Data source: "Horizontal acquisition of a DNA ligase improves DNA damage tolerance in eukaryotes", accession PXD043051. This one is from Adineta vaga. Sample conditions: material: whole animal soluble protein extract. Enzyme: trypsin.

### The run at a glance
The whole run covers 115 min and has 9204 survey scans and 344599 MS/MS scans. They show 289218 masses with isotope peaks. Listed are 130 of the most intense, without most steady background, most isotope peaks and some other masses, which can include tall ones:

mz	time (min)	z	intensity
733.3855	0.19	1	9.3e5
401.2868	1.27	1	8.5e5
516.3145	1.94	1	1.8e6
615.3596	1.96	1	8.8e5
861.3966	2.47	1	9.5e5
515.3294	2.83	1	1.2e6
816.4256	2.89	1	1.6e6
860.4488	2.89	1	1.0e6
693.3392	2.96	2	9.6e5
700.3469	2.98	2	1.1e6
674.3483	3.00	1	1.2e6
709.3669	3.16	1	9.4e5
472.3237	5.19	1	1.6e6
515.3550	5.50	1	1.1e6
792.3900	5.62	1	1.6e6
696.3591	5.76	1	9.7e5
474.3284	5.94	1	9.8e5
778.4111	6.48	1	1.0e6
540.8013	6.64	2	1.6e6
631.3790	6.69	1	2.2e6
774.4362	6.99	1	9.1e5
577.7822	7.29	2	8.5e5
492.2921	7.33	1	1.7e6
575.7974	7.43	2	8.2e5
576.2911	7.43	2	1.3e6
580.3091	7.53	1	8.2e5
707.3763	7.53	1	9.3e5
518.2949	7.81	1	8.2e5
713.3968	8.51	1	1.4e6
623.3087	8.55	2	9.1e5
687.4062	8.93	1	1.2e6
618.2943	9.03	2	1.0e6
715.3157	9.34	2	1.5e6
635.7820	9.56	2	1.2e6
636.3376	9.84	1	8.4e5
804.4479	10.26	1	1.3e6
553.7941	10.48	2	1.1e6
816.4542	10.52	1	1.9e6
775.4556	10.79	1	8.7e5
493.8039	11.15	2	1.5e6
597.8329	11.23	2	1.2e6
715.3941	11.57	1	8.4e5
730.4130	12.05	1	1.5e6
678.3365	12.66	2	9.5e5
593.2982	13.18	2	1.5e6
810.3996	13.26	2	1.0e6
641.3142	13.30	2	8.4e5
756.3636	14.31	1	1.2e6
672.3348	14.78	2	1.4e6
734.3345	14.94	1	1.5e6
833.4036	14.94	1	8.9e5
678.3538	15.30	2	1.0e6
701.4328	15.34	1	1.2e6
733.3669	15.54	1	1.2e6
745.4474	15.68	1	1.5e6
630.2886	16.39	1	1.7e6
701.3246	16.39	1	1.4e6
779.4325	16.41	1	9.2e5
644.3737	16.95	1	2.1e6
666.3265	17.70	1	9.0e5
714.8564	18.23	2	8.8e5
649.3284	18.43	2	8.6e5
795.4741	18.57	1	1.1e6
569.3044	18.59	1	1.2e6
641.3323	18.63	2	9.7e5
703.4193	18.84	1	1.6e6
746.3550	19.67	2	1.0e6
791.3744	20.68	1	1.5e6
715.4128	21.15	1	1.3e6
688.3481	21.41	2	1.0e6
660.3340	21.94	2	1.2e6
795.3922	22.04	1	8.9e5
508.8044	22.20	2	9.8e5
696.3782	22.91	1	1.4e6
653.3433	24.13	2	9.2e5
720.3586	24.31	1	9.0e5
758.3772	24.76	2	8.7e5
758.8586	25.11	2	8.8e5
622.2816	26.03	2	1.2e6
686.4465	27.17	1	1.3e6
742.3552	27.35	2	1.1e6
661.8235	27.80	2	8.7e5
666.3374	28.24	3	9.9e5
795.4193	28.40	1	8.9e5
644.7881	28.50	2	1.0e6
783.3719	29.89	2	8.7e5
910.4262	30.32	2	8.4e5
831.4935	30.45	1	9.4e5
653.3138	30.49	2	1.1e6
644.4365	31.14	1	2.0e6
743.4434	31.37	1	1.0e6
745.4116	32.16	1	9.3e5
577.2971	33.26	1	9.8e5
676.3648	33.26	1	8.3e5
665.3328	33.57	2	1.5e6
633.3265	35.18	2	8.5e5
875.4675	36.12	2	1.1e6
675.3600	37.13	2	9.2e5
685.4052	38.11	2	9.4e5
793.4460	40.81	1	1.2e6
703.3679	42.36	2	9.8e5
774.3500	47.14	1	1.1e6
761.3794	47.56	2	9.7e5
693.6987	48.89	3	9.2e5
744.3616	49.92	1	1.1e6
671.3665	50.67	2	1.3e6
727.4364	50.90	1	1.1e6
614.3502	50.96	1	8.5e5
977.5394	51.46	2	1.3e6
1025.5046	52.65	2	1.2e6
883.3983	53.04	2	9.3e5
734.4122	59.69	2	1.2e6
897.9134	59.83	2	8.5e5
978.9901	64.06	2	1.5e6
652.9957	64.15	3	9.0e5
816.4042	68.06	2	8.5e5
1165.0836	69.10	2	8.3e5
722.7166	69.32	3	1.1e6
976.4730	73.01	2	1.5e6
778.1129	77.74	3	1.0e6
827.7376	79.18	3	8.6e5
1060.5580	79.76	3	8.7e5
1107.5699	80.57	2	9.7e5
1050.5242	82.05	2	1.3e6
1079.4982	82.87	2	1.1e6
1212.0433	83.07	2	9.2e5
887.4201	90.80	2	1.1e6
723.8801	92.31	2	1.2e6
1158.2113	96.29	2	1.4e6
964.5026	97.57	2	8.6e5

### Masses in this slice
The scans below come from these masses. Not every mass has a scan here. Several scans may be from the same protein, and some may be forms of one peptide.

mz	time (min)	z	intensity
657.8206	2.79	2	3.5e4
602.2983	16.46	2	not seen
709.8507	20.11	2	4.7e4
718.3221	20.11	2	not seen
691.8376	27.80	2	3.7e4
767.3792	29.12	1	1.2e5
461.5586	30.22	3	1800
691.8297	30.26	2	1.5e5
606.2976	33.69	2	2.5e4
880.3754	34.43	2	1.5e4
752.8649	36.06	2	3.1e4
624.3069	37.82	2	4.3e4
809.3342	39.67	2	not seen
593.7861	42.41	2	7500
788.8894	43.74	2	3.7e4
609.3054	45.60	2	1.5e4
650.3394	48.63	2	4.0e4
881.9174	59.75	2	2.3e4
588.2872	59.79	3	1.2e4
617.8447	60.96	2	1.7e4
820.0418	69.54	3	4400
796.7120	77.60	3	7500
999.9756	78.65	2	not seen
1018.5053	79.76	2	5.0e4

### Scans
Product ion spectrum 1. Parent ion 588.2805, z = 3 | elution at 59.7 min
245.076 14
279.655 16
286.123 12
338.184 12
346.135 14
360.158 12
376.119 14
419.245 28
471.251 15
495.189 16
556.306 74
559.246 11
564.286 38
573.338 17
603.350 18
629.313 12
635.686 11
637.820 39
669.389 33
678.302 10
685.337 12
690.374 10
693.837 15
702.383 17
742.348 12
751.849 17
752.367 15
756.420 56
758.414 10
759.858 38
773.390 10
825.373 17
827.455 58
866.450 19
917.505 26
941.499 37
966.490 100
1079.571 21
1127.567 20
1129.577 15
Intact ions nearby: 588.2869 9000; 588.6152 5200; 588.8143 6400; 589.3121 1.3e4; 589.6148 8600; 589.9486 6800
Peaks accounted for: {"419.25": "y3", "556.31": "y4", "669.39": "y5", "756.42": "y6", "827.46": "y7", "941.50": "y8", "471.25": "y8²⁺", "1127.57": "y10", "564.29": "y10²⁺", "637.82": "y11²⁺", "759.86": "y13²⁺", "825.37": "y14²⁺", "360.16": "b3", "629.31": "y11-NH3²⁺", "693.84": "y12-NH3²⁺", "245.08": "int DE", "338.18": "int SLH", "376.12": "int MDE"}
Proposed peptide: IMDEFGENASLHMLR (very strong, 99%)

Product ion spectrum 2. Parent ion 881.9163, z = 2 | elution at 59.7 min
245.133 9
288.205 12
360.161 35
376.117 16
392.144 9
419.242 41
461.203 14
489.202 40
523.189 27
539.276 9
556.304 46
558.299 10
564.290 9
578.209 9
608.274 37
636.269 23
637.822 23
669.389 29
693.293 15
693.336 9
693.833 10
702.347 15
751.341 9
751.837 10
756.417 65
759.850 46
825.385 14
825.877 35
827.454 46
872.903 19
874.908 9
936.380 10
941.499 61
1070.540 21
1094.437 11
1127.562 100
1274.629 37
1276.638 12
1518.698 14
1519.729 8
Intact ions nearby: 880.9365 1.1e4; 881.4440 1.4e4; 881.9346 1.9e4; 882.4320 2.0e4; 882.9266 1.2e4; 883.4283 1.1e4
The same neutral mass as scan 1, at another charge and at about the same time. Shared peaks include that scan's y6, y7, y8, y10, y10²⁺, y11²⁺, y13²⁺ and y14²⁺.
Peaks accounted for: {"288.21": "y2", "419.24": "y3", "556.30": "y4", "669.39": "y5", "756.42": "y6", "827.45": "y7", "941.50": "y8", "1070.54": "y9", "1127.56": "y10", "564.29": "y10²⁺", "1274.63": "y11", "637.82": "y11²⁺", "702.35": "y12²⁺", "1518.70": "y13", "759.85": "y13²⁺", "825.39": "y14²⁺", "245.13": "b2", "360.16": "b3", "489.20": "b4", "636.27": "b5", "693.29": "b6", "936.38": "b8", "1094.44": "b10", "539.28": "y4-NH3", "693.34": "y12-H2O²⁺", "693.83": "y12-NH3²⁺", "751.34": "y13-NH3²⁺", "608.27": "a5", "872.90": "precursor-H2O²⁺", "376.12": "int MDE", "392.14": "int DEF", "523.19": "int MDEF", "751.84": "y13-NH3²⁺ isotope"}
Proposed peptide: IMDEFGENASLHMLR (very strong, 99%)

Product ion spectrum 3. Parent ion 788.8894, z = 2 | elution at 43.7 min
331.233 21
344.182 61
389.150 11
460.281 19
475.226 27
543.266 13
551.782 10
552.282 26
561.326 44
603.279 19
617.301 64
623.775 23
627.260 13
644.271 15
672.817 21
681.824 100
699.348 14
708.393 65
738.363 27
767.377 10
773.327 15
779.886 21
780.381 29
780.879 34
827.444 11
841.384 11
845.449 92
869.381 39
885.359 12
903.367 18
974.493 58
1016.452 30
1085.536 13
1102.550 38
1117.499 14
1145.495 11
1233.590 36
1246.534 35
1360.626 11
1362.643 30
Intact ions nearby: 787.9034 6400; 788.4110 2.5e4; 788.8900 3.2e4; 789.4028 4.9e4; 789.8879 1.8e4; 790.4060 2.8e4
Peaks accounted for: {"331.23": "y3", "460.28": "y4", "561.33": "y5", "708.39": "y6", "845.45": "y7", "974.49": "y8", "1102.55": "y9", "551.78": "y9²⁺", "1233.59": "y10", "617.30": "y10²⁺", "1362.64": "y11", "681.82": "y11²⁺", "738.36": "y12²⁺", "344.18": "b3", "475.23": "b4", "603.28": "b5", "869.38": "b7", "1016.45": "b8", "1117.50": "b9", "1246.53": "b10", "623.78": "b10²⁺", "827.44": "y7-H2O", "1085.54": "y9-NH3", "543.27": "y9-NH3²⁺", "672.82": "y11-H2O²⁺", "841.38": "a7", "779.89": "precursor-H2O²⁺", "780.38": "precursor-NH3²⁺", "389.15": "int EMQ", "780.88": "precursor-NH3²⁺ isotope"}
Proposed peptide: TLEMQEHFTEIAK (very strong, 99%)

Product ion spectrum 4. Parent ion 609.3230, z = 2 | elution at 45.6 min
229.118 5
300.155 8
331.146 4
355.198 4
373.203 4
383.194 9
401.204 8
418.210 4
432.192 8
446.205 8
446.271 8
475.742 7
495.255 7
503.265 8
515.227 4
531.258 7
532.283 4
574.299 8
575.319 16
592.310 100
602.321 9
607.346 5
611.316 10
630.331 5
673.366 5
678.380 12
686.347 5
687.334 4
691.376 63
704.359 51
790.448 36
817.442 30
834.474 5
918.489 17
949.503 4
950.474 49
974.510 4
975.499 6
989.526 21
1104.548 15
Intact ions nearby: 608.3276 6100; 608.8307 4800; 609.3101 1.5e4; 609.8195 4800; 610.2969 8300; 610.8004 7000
Peaks accounted for: {"446.27": "y4", "575.32": "y5", "704.36": "y6", "817.44": "y7", "918.49": "y8", "989.53": "y9", "1104.55": "y10", "229.12": "b2", "300.16": "b3", "401.20": "b4", "686.35": "y6-H2O", "687.33": "y6-NH3", "383.19": "b4-H2O"}
Proposed peptide: IDATIEESLAR (very strong, 99%)

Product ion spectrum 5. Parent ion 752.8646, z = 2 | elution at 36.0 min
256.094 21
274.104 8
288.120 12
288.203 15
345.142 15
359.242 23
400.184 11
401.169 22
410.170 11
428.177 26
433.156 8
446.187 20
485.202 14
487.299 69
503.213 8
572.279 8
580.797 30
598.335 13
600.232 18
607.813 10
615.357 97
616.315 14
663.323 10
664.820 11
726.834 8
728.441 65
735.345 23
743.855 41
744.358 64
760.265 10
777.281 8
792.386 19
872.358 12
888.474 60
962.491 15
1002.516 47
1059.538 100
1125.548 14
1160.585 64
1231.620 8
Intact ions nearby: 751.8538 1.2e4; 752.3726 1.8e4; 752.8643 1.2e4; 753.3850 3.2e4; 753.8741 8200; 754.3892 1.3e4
Peaks accounted for: {"288.20": "y2", "359.24": "y3", "487.30": "y4", "615.36": "y5", "728.44": "y6", "888.47": "y7", "1002.52": "y8", "1059.54": "y9", "1160.59": "y10", "580.80": "y10²⁺", "1231.62": "y11", "616.32": "y11²⁺", "274.10": "b3", "345.14": "b4", "446.19": "b5", "503.21": "b6", "777.28": "b8", "598.34": "y5-NH3", "572.28": "y10-NH3²⁺", "664.82": "y12-H2O²⁺", "256.09": "b3-H2O", "428.18": "b5-H2O", "485.20": "b6-H2O", "600.23": "b7-NH3", "760.27": "b8-NH3", "872.36": "b9-H2O", "743.86": "precursor-H2O²⁺", "744.36": "precursor-NH3²⁺", "288.12": "int TDA"}
Proposed peptide: GTDATGNC(cam)LQQALR (very strong, 99%)

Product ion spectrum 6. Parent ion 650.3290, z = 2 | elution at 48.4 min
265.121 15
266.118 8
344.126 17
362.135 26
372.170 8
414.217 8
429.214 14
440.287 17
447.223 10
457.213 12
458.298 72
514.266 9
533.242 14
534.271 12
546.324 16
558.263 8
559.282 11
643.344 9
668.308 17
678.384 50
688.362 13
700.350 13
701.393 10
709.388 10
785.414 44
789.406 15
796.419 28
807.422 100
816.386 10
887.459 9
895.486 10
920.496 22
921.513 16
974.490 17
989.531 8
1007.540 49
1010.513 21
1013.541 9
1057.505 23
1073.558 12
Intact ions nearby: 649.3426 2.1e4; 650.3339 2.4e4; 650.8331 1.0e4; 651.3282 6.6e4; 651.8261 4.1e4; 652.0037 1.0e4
Peaks accounted for: {"458.30": "y4", "678.38": "y6", "807.42": "y7", "920.50": "y8", "1007.54": "y9", "440.29": "y4-H2O", "789.41": "y7-H2O", "989.53": "y9-H2O", "362.14": "b3-H2O", "265.12": "a2"}
Proposed peptide: EYSIEGYPTIK (moderate, 65%); else EYSIEGYPTLK (very weak, 30%)
Mass alone cannot separate the I and L versions.

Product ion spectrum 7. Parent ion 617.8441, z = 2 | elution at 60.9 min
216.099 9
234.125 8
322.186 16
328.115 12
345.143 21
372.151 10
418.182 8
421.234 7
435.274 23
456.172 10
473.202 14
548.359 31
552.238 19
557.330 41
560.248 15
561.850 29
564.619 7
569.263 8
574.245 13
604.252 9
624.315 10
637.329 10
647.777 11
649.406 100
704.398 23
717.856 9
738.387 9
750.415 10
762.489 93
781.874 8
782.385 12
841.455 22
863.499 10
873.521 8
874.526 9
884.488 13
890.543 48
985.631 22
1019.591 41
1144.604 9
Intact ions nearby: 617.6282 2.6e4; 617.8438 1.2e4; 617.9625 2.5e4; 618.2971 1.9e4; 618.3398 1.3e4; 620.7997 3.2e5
Peaks accounted for: {"435.27": "y3", "548.36": "y4", "649.41": "y5", "762.49": "y6", "890.54": "y7", "1019.59": "y8", "216.10": "b2", "345.14": "b3", "473.20": "b4", "873.52": "y7-NH3", "328.12": "b3-NH3", "456.17": "b4-NH3", "569.26": "b5-NH3", "372.15": "int NEQ", "874.53": "y7-NH3 isotope"}
Proposed peptide: TNEQLTLVFR(me) (moderate, 70%)

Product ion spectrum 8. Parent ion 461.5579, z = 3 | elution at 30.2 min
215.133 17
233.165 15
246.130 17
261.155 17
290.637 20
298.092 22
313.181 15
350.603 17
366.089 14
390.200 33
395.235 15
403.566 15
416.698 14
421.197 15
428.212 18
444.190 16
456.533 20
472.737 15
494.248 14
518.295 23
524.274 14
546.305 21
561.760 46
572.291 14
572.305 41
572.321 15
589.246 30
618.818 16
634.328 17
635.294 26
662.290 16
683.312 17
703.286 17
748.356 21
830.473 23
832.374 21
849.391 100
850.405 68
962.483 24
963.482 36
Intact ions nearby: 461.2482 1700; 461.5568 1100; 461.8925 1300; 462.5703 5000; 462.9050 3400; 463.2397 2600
Peaks accounted for: {"390.20": "y3", "518.30": "y4", "748.36": "y6", "849.39": "y7", "962.48": "y8", "635.29": "y10²⁺", "261.16": "b2", "421.20": "b3", "561.76": "b9²⁺", "832.37": "y7-NH3", "472.74": "y8-H2O²⁺", "233.17": "a2"}
Proposed peptide: IFC(cam)ITDDKENK (weak, 50%); else LFC(cam)ITDDKENK (weak, 50%)
Mass alone cannot separate the I and L versions.

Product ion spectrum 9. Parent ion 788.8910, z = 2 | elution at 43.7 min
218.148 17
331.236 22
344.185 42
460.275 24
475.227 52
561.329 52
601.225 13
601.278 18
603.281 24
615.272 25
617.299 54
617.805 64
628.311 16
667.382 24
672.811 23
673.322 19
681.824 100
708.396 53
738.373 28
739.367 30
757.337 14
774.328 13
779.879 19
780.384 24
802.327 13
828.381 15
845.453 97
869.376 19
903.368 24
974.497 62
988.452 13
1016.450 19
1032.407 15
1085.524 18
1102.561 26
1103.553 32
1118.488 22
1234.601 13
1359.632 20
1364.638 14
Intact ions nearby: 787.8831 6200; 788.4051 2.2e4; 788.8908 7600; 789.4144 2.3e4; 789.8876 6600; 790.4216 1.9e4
The same precursor as scan 3 and at about the same time. The peaks in common include that scan's y5, y6, y7, y8, y9, y10²⁺, y11²⁺ and y12²⁺.
Peaks accounted for: {"218.15": "y2", "331.24": "y3", "460.28": "y4", "561.33": "y5", "708.40": "y6", "845.45": "y7", "974.50": "y8", "1102.56": "y9", "617.30": "y10²⁺", "681.82": "y11²⁺", "738.37": "y12²⁺", "344.19": "b3", "475.23": "b4", "603.28": "b5", "869.38": "b7", "1016.45": "b8", "1359.63": "b11", "1085.52": "y9-NH3", "672.81": "y11-H2O²⁺", "615.27": "b10-NH3²⁺", "779.88": "precursor-H2O²⁺", "780.38": "precursor-NH3²⁺", "617.81": "y10²⁺ isotope"}
Proposed peptide: TLEMQEHFTEIAK (very strong, 99%)

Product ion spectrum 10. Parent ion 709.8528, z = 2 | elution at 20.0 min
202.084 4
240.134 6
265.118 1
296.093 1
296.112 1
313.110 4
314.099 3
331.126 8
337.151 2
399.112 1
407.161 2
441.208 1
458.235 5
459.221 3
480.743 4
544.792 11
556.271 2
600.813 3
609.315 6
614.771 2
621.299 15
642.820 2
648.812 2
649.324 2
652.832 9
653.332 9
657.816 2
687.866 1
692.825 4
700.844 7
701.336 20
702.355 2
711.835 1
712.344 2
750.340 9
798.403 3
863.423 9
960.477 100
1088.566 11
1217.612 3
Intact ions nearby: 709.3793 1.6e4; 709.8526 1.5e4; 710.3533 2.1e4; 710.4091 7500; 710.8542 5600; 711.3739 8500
Peaks accounted for: {"458.24": "y4", "621.30": "y5", "863.42": "y7", "960.48": "y8", "480.74": "y8²⁺", "1088.57": "y9", "544.79": "y9²⁺", "1217.61": "y10", "609.32": "y10²⁺", "652.83": "y11²⁺", "202.08": "b2", "331.13": "b3", "459.22": "b4", "556.27": "b5", "798.40": "b7", "313.11": "b3-H2O", "314.10": "b3-NH3", "441.21": "b4-H2O", "700.84": "precursor-H2O²⁺", "701.34": "precursor-NH3²⁺", "653.33": "y11²⁺ isotope"}
Proposed peptide: NSEKPVE(me)YEGPR (weak, 55%)

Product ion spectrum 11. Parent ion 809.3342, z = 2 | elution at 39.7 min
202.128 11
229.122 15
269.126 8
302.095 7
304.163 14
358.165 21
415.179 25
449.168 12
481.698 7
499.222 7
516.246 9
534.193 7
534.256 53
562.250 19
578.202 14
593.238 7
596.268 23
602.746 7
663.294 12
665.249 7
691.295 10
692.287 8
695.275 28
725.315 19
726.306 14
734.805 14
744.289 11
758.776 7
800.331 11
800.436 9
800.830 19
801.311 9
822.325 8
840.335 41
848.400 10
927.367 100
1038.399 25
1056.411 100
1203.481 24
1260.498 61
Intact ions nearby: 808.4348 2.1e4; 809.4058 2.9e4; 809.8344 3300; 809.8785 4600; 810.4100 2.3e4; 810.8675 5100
Peaks accounted for: no ion series assigned
Proposed peptide: no reliable match

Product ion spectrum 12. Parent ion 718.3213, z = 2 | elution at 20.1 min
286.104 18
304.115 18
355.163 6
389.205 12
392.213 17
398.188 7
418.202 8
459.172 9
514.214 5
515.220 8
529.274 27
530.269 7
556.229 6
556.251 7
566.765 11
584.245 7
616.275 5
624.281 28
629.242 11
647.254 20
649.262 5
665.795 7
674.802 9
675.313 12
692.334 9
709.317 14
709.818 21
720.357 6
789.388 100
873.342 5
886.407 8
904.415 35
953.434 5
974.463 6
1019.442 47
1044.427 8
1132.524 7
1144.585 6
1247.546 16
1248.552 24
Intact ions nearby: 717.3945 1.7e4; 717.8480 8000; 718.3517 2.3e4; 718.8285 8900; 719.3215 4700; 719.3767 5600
Peaks accounted for: {"392.21": "y4", "529.27": "y5", "692.33": "y6", "789.39": "y7", "904.42": "y8", "1019.44": "y9", "1132.52": "y10", "566.77": "y10²⁺", "1247.55": "y11", "624.28": "y11²⁺", "674.80": "y12²⁺", "304.12": "b3", "647.25": "b6", "1044.43": "b9", "675.31": "y6-NH3", "886.41": "y8-H2O", "665.80": "y12-H2O²⁺", "286.10": "b3-H2O", "514.21": "b5-H2O", "629.24": "b6-H2O", "709.32": "precursor-H2O²⁺", "459.17": "int DLDD", "556.25": "int PYHAS", "709.82": "precursor-H2O²⁺ isotope", "1248.55": "y11 isotope"}
Proposed peptide: STDLDDPYHASSK (very strong, 99%)

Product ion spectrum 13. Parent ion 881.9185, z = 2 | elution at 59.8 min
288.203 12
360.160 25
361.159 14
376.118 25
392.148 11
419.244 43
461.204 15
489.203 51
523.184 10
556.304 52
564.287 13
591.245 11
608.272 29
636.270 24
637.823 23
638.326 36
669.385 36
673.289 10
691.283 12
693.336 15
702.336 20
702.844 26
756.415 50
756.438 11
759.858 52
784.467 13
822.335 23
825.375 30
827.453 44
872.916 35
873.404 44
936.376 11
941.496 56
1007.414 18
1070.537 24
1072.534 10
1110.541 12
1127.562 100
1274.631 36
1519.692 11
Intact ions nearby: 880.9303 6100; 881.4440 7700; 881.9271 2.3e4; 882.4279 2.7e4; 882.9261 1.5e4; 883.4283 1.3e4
The same neutral mass as scan 1, in a different charge state and at about the same time. Recurring here: that scan's y6, y7, y8, y10, y10²⁺, y11²⁺, y13²⁺ and y14²⁺.
Peaks accounted for: {"288.20": "y2", "419.24": "y3", "556.30": "y4", "669.39": "y5", "756.42": "y6", "827.45": "y7", "941.50": "y8", "1070.54": "y9", "1127.56": "y10", "564.29": "y10²⁺", "1274.63": "y11", "637.82": "y11²⁺", "702.34": "y12²⁺", "759.86": "y13²⁺", "825.38": "y14²⁺", "360.16": "b3", "489.20": "b4", "636.27": "b5", "822.34": "b7", "936.38": "b8", "1007.41": "b9", "1110.54": "y10-NH3", "693.34": "y12-H2O²⁺", "461.20": "a4", "608.27": "a5", "872.92": "precursor-H2O²⁺", "873.40": "precursor-NH3²⁺", "376.12": "int MDE", "392.15": "int DEF", "523.18": "int MDEF", "702.84": "y12²⁺ isotope"}
Proposed peptide: IMDEFGENASLHMLR (very strong, 99%)

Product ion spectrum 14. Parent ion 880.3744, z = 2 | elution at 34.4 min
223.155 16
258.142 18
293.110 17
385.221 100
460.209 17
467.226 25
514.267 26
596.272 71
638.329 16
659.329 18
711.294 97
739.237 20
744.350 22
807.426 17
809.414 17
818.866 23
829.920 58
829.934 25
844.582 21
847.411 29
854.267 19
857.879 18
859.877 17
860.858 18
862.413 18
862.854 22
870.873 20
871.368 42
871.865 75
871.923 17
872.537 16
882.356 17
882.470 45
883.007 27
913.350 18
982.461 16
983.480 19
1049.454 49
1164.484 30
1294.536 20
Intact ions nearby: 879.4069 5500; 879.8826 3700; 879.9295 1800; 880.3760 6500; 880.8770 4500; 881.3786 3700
Peaks accounted for: {"467.23": "y3", "596.27": "y4", "711.29": "y5", "913.35": "y7", "385.22": "b3", "514.27": "b4", "847.41": "b7", "1049.45": "b9", "1164.48": "b10", "871.37": "precursor-H2O²⁺", "871.87": "precursor-NH3²⁺"}
Proposed peptide: RLDEGFESDDEYER (strong, 90%)

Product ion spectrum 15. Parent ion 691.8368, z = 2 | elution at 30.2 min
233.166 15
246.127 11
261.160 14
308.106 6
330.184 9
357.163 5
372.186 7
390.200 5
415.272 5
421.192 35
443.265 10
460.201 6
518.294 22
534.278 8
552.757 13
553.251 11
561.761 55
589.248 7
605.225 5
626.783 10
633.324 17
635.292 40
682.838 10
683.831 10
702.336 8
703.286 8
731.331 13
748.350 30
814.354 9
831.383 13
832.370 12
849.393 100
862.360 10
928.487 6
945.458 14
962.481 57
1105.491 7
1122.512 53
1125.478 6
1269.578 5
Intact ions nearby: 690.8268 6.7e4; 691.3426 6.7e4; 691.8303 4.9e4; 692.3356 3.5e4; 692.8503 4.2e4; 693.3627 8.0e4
Peaks accounted for: {"390.20": "y3", "518.29": "y4", "633.32": "y5", "748.35": "y6", "849.39": "y7", "962.48": "y8", "1269.58": "y10", "635.29": "y10²⁺", "261.16": "b2", "421.19": "b3", "534.28": "b4", "1122.51": "b9", "561.76": "b9²⁺", "372.19": "y3-H2O", "731.33": "y6-NH3", "831.38": "y7-H2O", "832.37": "y7-NH3", "945.46": "y8-NH3", "626.78": "y10-NH3²⁺", "1105.49": "b9-NH3", "552.76": "b9-H2O²⁺", "553.25": "b9-NH3²⁺", "233.17": "a2", "682.84": "precursor-H2O²⁺", "308.11": "int FC(cam)", "460.20": "int TDDK"}
Proposed peptide: IFC(cam)ITDDKENK (weak, 50%); else LFC(cam)ITDDKENK (weak, 50%)
Mass alone cannot separate the I and L versions.

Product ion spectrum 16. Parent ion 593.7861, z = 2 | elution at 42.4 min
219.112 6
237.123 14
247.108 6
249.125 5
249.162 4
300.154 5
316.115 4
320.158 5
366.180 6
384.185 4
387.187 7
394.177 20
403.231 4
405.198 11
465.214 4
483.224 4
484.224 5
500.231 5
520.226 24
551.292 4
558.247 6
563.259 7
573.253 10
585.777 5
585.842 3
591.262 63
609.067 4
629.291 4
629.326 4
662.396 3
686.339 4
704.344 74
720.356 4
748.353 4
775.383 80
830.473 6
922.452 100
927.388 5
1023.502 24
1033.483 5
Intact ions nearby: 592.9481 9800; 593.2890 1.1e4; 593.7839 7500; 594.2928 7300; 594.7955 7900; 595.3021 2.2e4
Peaks accounted for: {"405.20": "y3", "520.23": "y4", "591.26": "y5", "704.34": "y6", "775.38": "y7", "922.45": "y8", "1023.50": "y9", "483.22": "b4", "387.19": "y3-H2O", "573.25": "y5-H2O", "686.34": "y6-H2O", "247.11": "b2-H2O", "394.18": "b3-H2O", "465.21": "b4-H2O", "237.12": "a2", "219.11": "int FA", "249.13": "int TF", "300.15": "int IAD", "316.12": "int ADE", "320.16": "int TFA", "403.23": "int FAIA"}
Proposed peptide: YTFAIADEEK (very strong, 99%)

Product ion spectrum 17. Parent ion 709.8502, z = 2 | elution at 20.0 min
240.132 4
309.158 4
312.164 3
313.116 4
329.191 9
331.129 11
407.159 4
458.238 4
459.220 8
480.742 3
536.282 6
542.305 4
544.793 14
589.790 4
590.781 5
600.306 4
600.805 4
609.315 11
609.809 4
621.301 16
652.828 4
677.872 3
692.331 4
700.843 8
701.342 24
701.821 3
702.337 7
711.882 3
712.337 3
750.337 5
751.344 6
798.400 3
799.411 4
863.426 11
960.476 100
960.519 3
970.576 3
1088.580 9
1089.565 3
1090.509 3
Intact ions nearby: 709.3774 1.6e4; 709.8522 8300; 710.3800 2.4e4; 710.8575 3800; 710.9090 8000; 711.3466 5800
Peaks accounted for: {"329.19": "y3", "458.24": "y4", "621.30": "y5", "863.43": "y7", "960.48": "y8", "480.74": "y8²⁺", "1088.58": "y9", "544.79": "y9²⁺", "609.32": "y10²⁺", "652.83": "y11²⁺", "331.13": "b3", "459.22": "b4", "798.40": "b7", "1090.51": "b9", "312.16": "y3-NH3", "536.28": "y9-NH3²⁺", "600.31": "y10-H2O²⁺", "600.81": "y10-NH3²⁺", "313.12": "b3-H2O", "700.84": "precursor-H2O²⁺", "701.34": "precursor-NH3²⁺"}
Proposed peptide: NSEKPVE(me)YEGPR (moderate, 70%)

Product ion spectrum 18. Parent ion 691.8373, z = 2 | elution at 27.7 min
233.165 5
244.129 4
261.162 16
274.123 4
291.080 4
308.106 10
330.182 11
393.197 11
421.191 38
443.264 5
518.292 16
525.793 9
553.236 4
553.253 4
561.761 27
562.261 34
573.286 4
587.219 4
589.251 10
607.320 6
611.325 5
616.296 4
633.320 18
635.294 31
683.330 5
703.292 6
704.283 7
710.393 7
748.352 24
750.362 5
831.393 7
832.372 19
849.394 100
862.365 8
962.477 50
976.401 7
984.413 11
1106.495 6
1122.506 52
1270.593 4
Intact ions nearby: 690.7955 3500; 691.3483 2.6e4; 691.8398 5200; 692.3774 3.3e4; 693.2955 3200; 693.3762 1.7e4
Peaks accounted for: {"518.29": "y4", "633.32": "y5", "748.35": "y6", "849.39": "y7", "962.48": "y8", "635.29": "y10²⁺", "261.16": "b2", "421.19": "b3", "750.36": "b6", "1122.51": "b9", "561.76": "b9²⁺", "244.13": "y2-NH3", "616.30": "y5-NH3", "831.39": "y7-H2O", "832.37": "y7-NH3", "553.25": "b9-NH3²⁺", "233.17": "a2", "393.20": "a3", "683.33": "precursor-NH3²⁺", "274.12": "int C(cam)I", "308.11": "int FC(cam)", "562.26": "b9²⁺ isotope"}
Proposed peptide: IFC(cam)ITDDKENK (weak, 50%); else LFC(cam)ITDDKENK (weak, 50%)
Mass alone cannot separate the I and L versions.

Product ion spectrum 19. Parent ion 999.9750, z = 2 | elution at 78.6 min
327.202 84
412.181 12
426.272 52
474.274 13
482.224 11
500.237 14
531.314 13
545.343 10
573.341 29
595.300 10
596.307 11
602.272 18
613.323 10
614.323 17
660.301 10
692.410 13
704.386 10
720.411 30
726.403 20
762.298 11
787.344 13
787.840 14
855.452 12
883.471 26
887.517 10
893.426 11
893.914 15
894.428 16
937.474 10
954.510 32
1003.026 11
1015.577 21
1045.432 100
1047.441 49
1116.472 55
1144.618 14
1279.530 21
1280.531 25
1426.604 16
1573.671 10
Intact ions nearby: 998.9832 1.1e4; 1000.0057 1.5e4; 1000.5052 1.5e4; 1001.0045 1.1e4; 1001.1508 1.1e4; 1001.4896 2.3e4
Peaks accounted for: {"602.27": "y5", "762.30": "y6", "1045.43": "y8", "1116.47": "y9", "1279.53": "y10", "1426.60": "y11", "1573.67": "y12", "787.34": "y12²⁺", "893.43": "y14²⁺", "327.20": "b3", "426.27": "b4", "573.34": "b5", "720.41": "b6", "883.47": "b7", "954.51": "b8", "937.47": "b8-NH3", "545.34": "a5", "692.41": "a6", "787.84": "y12²⁺ isotope", "1280.53": "y10 isotope"}
Proposed peptide: NVLVFFYAPWC(cam)GHC(cam)TK (very strong, 99%)
Probably co-isolated: EELQLLQEQGSLVGEVVK (2+), giving b4 500.24, y5 531.31, b5 613.32, b6 726.40, y9 887.52, y10 1015.58, y11 1144.62

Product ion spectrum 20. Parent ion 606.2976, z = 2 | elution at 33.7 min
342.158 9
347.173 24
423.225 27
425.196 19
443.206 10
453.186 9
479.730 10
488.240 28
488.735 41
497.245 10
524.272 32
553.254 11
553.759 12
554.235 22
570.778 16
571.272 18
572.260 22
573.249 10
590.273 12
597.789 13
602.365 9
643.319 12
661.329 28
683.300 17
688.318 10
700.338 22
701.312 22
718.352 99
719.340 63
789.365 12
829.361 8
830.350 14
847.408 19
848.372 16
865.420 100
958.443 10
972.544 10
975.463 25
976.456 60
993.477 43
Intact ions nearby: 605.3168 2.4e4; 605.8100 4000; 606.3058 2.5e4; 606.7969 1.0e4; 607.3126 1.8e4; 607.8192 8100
Peaks accounted for: {"423.23": "y3", "524.27": "y4", "661.33": "y5", "718.35": "y6", "865.42": "y7", "993.48": "y8", "497.25": "y8²⁺", "570.78": "y9²⁺", "347.17": "b3", "688.32": "b6", "789.37": "b7", "643.32": "y5-H2O", "700.34": "y6-H2O", "847.41": "y7-H2O", "975.46": "y8-H2O", "976.46": "y8-NH3", "488.24": "y8-H2O²⁺", "488.74": "y8-NH3²⁺", "597.79": "precursor-NH3²⁺", "342.16": "int FGH", "443.21": "int FGHT"}
Proposed peptide: AFQFGHTFEK (very strong, 99%)

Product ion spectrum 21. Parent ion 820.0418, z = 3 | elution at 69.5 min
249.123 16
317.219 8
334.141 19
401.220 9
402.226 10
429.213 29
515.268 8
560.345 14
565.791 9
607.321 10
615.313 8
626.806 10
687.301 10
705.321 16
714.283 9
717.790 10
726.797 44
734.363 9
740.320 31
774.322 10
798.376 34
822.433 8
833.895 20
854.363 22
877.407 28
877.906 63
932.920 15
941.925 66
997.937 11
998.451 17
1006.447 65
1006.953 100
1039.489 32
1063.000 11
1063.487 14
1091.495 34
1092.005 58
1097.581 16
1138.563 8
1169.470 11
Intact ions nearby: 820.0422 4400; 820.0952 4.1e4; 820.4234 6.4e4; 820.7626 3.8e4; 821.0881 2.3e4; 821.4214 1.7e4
Peaks accounted for: {"317.22": "y3", "560.35": "y5", "822.43": "y7", "1039.49": "y9", "1138.56": "y10", "626.81": "y11²⁺", "833.90": "y15²⁺", "877.41": "y16²⁺", "941.93": "y17²⁺", "1006.45": "y18²⁺", "1063.00": "y19²⁺", "1091.50": "y20²⁺", "334.14": "b3", "705.32": "b6", "932.92": "y17-H2O²⁺", "997.94": "y18-NH3²⁺", "429.21": "b4-H2O", "687.30": "b6-H2O", "774.32": "b7-H2O", "249.12": "a2", "1006.95": "y18²⁺ isotope", "1092.01": "y20²⁺ isotope"}
Proposed peptide: EFGLEESGEDINVGC(cam)FDKDGLK (very strong, 99%)

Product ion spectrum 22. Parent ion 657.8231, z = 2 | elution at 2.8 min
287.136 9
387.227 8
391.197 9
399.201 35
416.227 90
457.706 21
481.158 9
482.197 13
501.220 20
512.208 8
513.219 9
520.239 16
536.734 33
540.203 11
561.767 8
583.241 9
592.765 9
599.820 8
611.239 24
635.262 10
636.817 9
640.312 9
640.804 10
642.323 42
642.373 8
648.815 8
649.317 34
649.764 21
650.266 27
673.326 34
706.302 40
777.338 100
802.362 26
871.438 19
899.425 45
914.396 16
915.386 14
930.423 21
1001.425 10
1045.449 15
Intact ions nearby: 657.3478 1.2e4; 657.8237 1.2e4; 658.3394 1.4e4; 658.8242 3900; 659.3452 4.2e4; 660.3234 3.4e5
Peaks accounted for: {"416.23": "y4", "673.33": "y6", "802.36": "y7", "930.42": "y8", "1045.45": "y9", "642.32": "b5", "899.43": "b7", "399.20": "y4-NH3", "592.77": "y10-NH3²⁺", "561.77": "b10-H2O²⁺", "648.82": "precursor-H2O²⁺", "649.32": "precursor-NH3²⁺"}
Proposed peptide: LRDQEQEPSGR (very strong, 99%)

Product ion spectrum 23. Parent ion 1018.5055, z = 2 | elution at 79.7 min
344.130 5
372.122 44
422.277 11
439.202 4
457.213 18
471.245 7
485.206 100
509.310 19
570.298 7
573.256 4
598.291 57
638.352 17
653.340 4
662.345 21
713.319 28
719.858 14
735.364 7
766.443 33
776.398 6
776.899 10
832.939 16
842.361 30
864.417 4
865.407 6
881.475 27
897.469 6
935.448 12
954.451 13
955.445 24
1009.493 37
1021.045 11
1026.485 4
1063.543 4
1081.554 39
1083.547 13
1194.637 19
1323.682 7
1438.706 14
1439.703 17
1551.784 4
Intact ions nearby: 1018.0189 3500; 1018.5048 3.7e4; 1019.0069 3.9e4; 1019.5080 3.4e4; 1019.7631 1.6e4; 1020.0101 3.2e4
Peaks accounted for: {"1194.64": "y10", "1323.68": "y11", "662.35": "y11²⁺", "1438.71": "y12", "719.86": "y12²⁺", "653.34": "y11-H2O²⁺", "1009.49": "precursor-H2O²⁺", "1439.70": "y12 isotope"}
Proposed peptide: TSFVYDEQVSLNDLLHR (weak, 40%)

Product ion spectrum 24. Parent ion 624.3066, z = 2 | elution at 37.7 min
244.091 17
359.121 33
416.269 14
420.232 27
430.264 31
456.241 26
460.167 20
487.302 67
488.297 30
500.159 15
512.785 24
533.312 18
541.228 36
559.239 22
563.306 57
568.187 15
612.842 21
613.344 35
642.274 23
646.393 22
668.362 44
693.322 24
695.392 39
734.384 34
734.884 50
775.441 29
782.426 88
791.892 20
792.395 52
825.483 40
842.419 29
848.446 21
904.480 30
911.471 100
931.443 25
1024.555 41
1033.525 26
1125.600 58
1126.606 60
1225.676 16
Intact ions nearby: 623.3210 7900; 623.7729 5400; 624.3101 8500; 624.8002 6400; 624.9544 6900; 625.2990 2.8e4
Peaks accounted for: no ion series assigned
Proposed peptide: no confident match
Some peaks fit a peptide that may have been co-isolated: DATDDQVTIESAHAIQR (3+), giving y4 487.30, y6 695.39, y7 782.43, y8 911.47, y9 1024.56, y10 1125.60

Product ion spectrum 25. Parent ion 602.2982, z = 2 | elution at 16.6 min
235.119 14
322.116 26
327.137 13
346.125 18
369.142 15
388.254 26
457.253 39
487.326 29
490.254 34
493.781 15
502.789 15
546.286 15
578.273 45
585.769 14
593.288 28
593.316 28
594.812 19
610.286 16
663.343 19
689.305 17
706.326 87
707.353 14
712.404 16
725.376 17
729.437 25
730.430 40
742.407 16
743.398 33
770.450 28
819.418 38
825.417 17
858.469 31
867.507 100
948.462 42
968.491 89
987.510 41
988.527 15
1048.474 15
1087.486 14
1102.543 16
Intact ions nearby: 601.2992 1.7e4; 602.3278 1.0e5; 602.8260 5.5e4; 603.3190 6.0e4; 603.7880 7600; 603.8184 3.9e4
Peaks accounted for: no ion series assigned
Proposed peptide: none found

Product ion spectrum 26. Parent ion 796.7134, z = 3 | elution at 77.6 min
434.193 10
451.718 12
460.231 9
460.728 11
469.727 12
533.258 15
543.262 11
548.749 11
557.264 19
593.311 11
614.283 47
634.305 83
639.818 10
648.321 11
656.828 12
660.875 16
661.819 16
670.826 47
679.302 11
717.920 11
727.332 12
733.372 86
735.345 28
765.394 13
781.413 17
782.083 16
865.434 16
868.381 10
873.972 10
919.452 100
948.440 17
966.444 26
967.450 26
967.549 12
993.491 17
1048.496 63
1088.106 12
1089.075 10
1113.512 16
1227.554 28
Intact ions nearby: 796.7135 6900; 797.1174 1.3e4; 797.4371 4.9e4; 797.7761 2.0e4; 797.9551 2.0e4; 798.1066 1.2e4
Peaks accounted for: {"533.26": "y5", "634.31": "y6", "733.37": "y7", "919.45": "y8", "460.23": "y8²⁺", "1048.50": "y9", "593.31": "b5", "434.19": "b7²⁺", "966.44": "b8", "1113.51": "b9", "557.26": "b9²⁺", "1227.55": "b10", "614.28": "b10²⁺", "670.83": "b11²⁺", "735.35": "b12²⁺", "451.72": "y8-NH3²⁺", "948.44": "b8-H2O", "548.75": "b9-NH3²⁺", "661.82": "b11-H2O²⁺", "967.45": "b8 isotope"}
Proposed peptide: ENIVHNC(cam)VFNIEWVTDAAEK (very strong, 99%)

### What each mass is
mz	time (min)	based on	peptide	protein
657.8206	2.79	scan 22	LRDQEQEPSGR	Ankyrin (A0A814REP4)
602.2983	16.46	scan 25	unassigned	-
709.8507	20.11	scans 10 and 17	NSEKPVE(me)YEGPR (uncertain)	Protein disulfide-isomerase (A0A814EIL8), if the peptide is right
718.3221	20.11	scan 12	STDLDDPYHASSK	Ankyrin (A0A814REP4)
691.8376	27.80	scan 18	IFC(cam)ITDDKENK (I or L uncertain)	Ankyrin (A0A814REP4)
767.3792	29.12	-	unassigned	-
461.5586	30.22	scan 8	IFC(cam)ITDDKENK (I or L uncertain)	Ankyrin (A0A814REP4)
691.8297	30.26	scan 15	IFC(cam)ITDDKENK (I or L uncertain)	Ankyrin (A0A814REP4)
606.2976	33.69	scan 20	AFQFGHTFEK	Protein disulfide-isomerase (A0A814EIL8)
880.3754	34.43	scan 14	RLDEGFESDDEYER	Ankyrin (A0A814REP4)
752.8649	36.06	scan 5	GTDATGNC(cam)LQQALR	Ankyrin (A0A814REP4)
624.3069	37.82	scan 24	unassigned	-
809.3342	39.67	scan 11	unassigned	-
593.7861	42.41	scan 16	YTFAIADEEK	Protein disulfide-isomerase (A0A814EIL8)
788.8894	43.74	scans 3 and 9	TLEMQEHFTEIAK	Ankyrin (A0A814REP4)
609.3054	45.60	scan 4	IDATIEESLAR	Protein disulfide-isomerase (A0A814EIL8)
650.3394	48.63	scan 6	EYSIEGYPTIK (I or L uncertain)	Protein disulfide-isomerase (A0A814EIL8)
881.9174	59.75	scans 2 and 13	IMDEFGENASLHMLR	Ankyrin (A0A814REP4)
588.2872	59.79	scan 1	IMDEFGENASLHMLR	Ankyrin (A0A814REP4)
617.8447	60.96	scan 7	TNEQLTLVFR(me) (uncertain)	Ankyrin (A0A814REP4), if the peptide is right
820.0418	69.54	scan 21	EFGLEESGEDINVGC(cam)FDKDGLK	Protein disulfide-isomerase (A0A814EIL8)
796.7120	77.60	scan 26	ENIVHNC(cam)VFNIEWVTDAAEK	Ankyrin (A0A814REP4)
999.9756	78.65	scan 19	NVLVFFYAPWC(cam)GHC(cam)TK	Protein disulfide-isomerase (A0A814EIL8)
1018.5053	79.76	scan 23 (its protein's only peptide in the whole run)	TSFVYDEQVSLNDLLHR (only a guess)	F-box domain-containing protein (A0A818IG06), if the peptide is right (rests on one peptide)

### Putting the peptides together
- Scans 1, 2, 3, 5, 8, 9, 12, 13, 14, 15, 18, 22 and 26: 8 peptides of Ankyrin (EDS130_LOCUS21676, A0A814REP4, Adineta ricciae). These scans cover residues 1273-1296, 1345-1355, 1475-1489, 1496-1509, 1514-1533, 1556-1569 and 1575-1587 of its 2237 residues. Scan 7 may belong here too.
- Scans 4, 6, 16, 19, 20 and 21: 6 peptides of Protein disulfide-isomerase (EDS130_LOCUS13210, A0A814EIL8, Adineta ricciae). These scans cover residues 92-113, 308-317, 423-432, 439-460 and 522-537 of its 614 residues. Scans 10 and 17 may belong here too.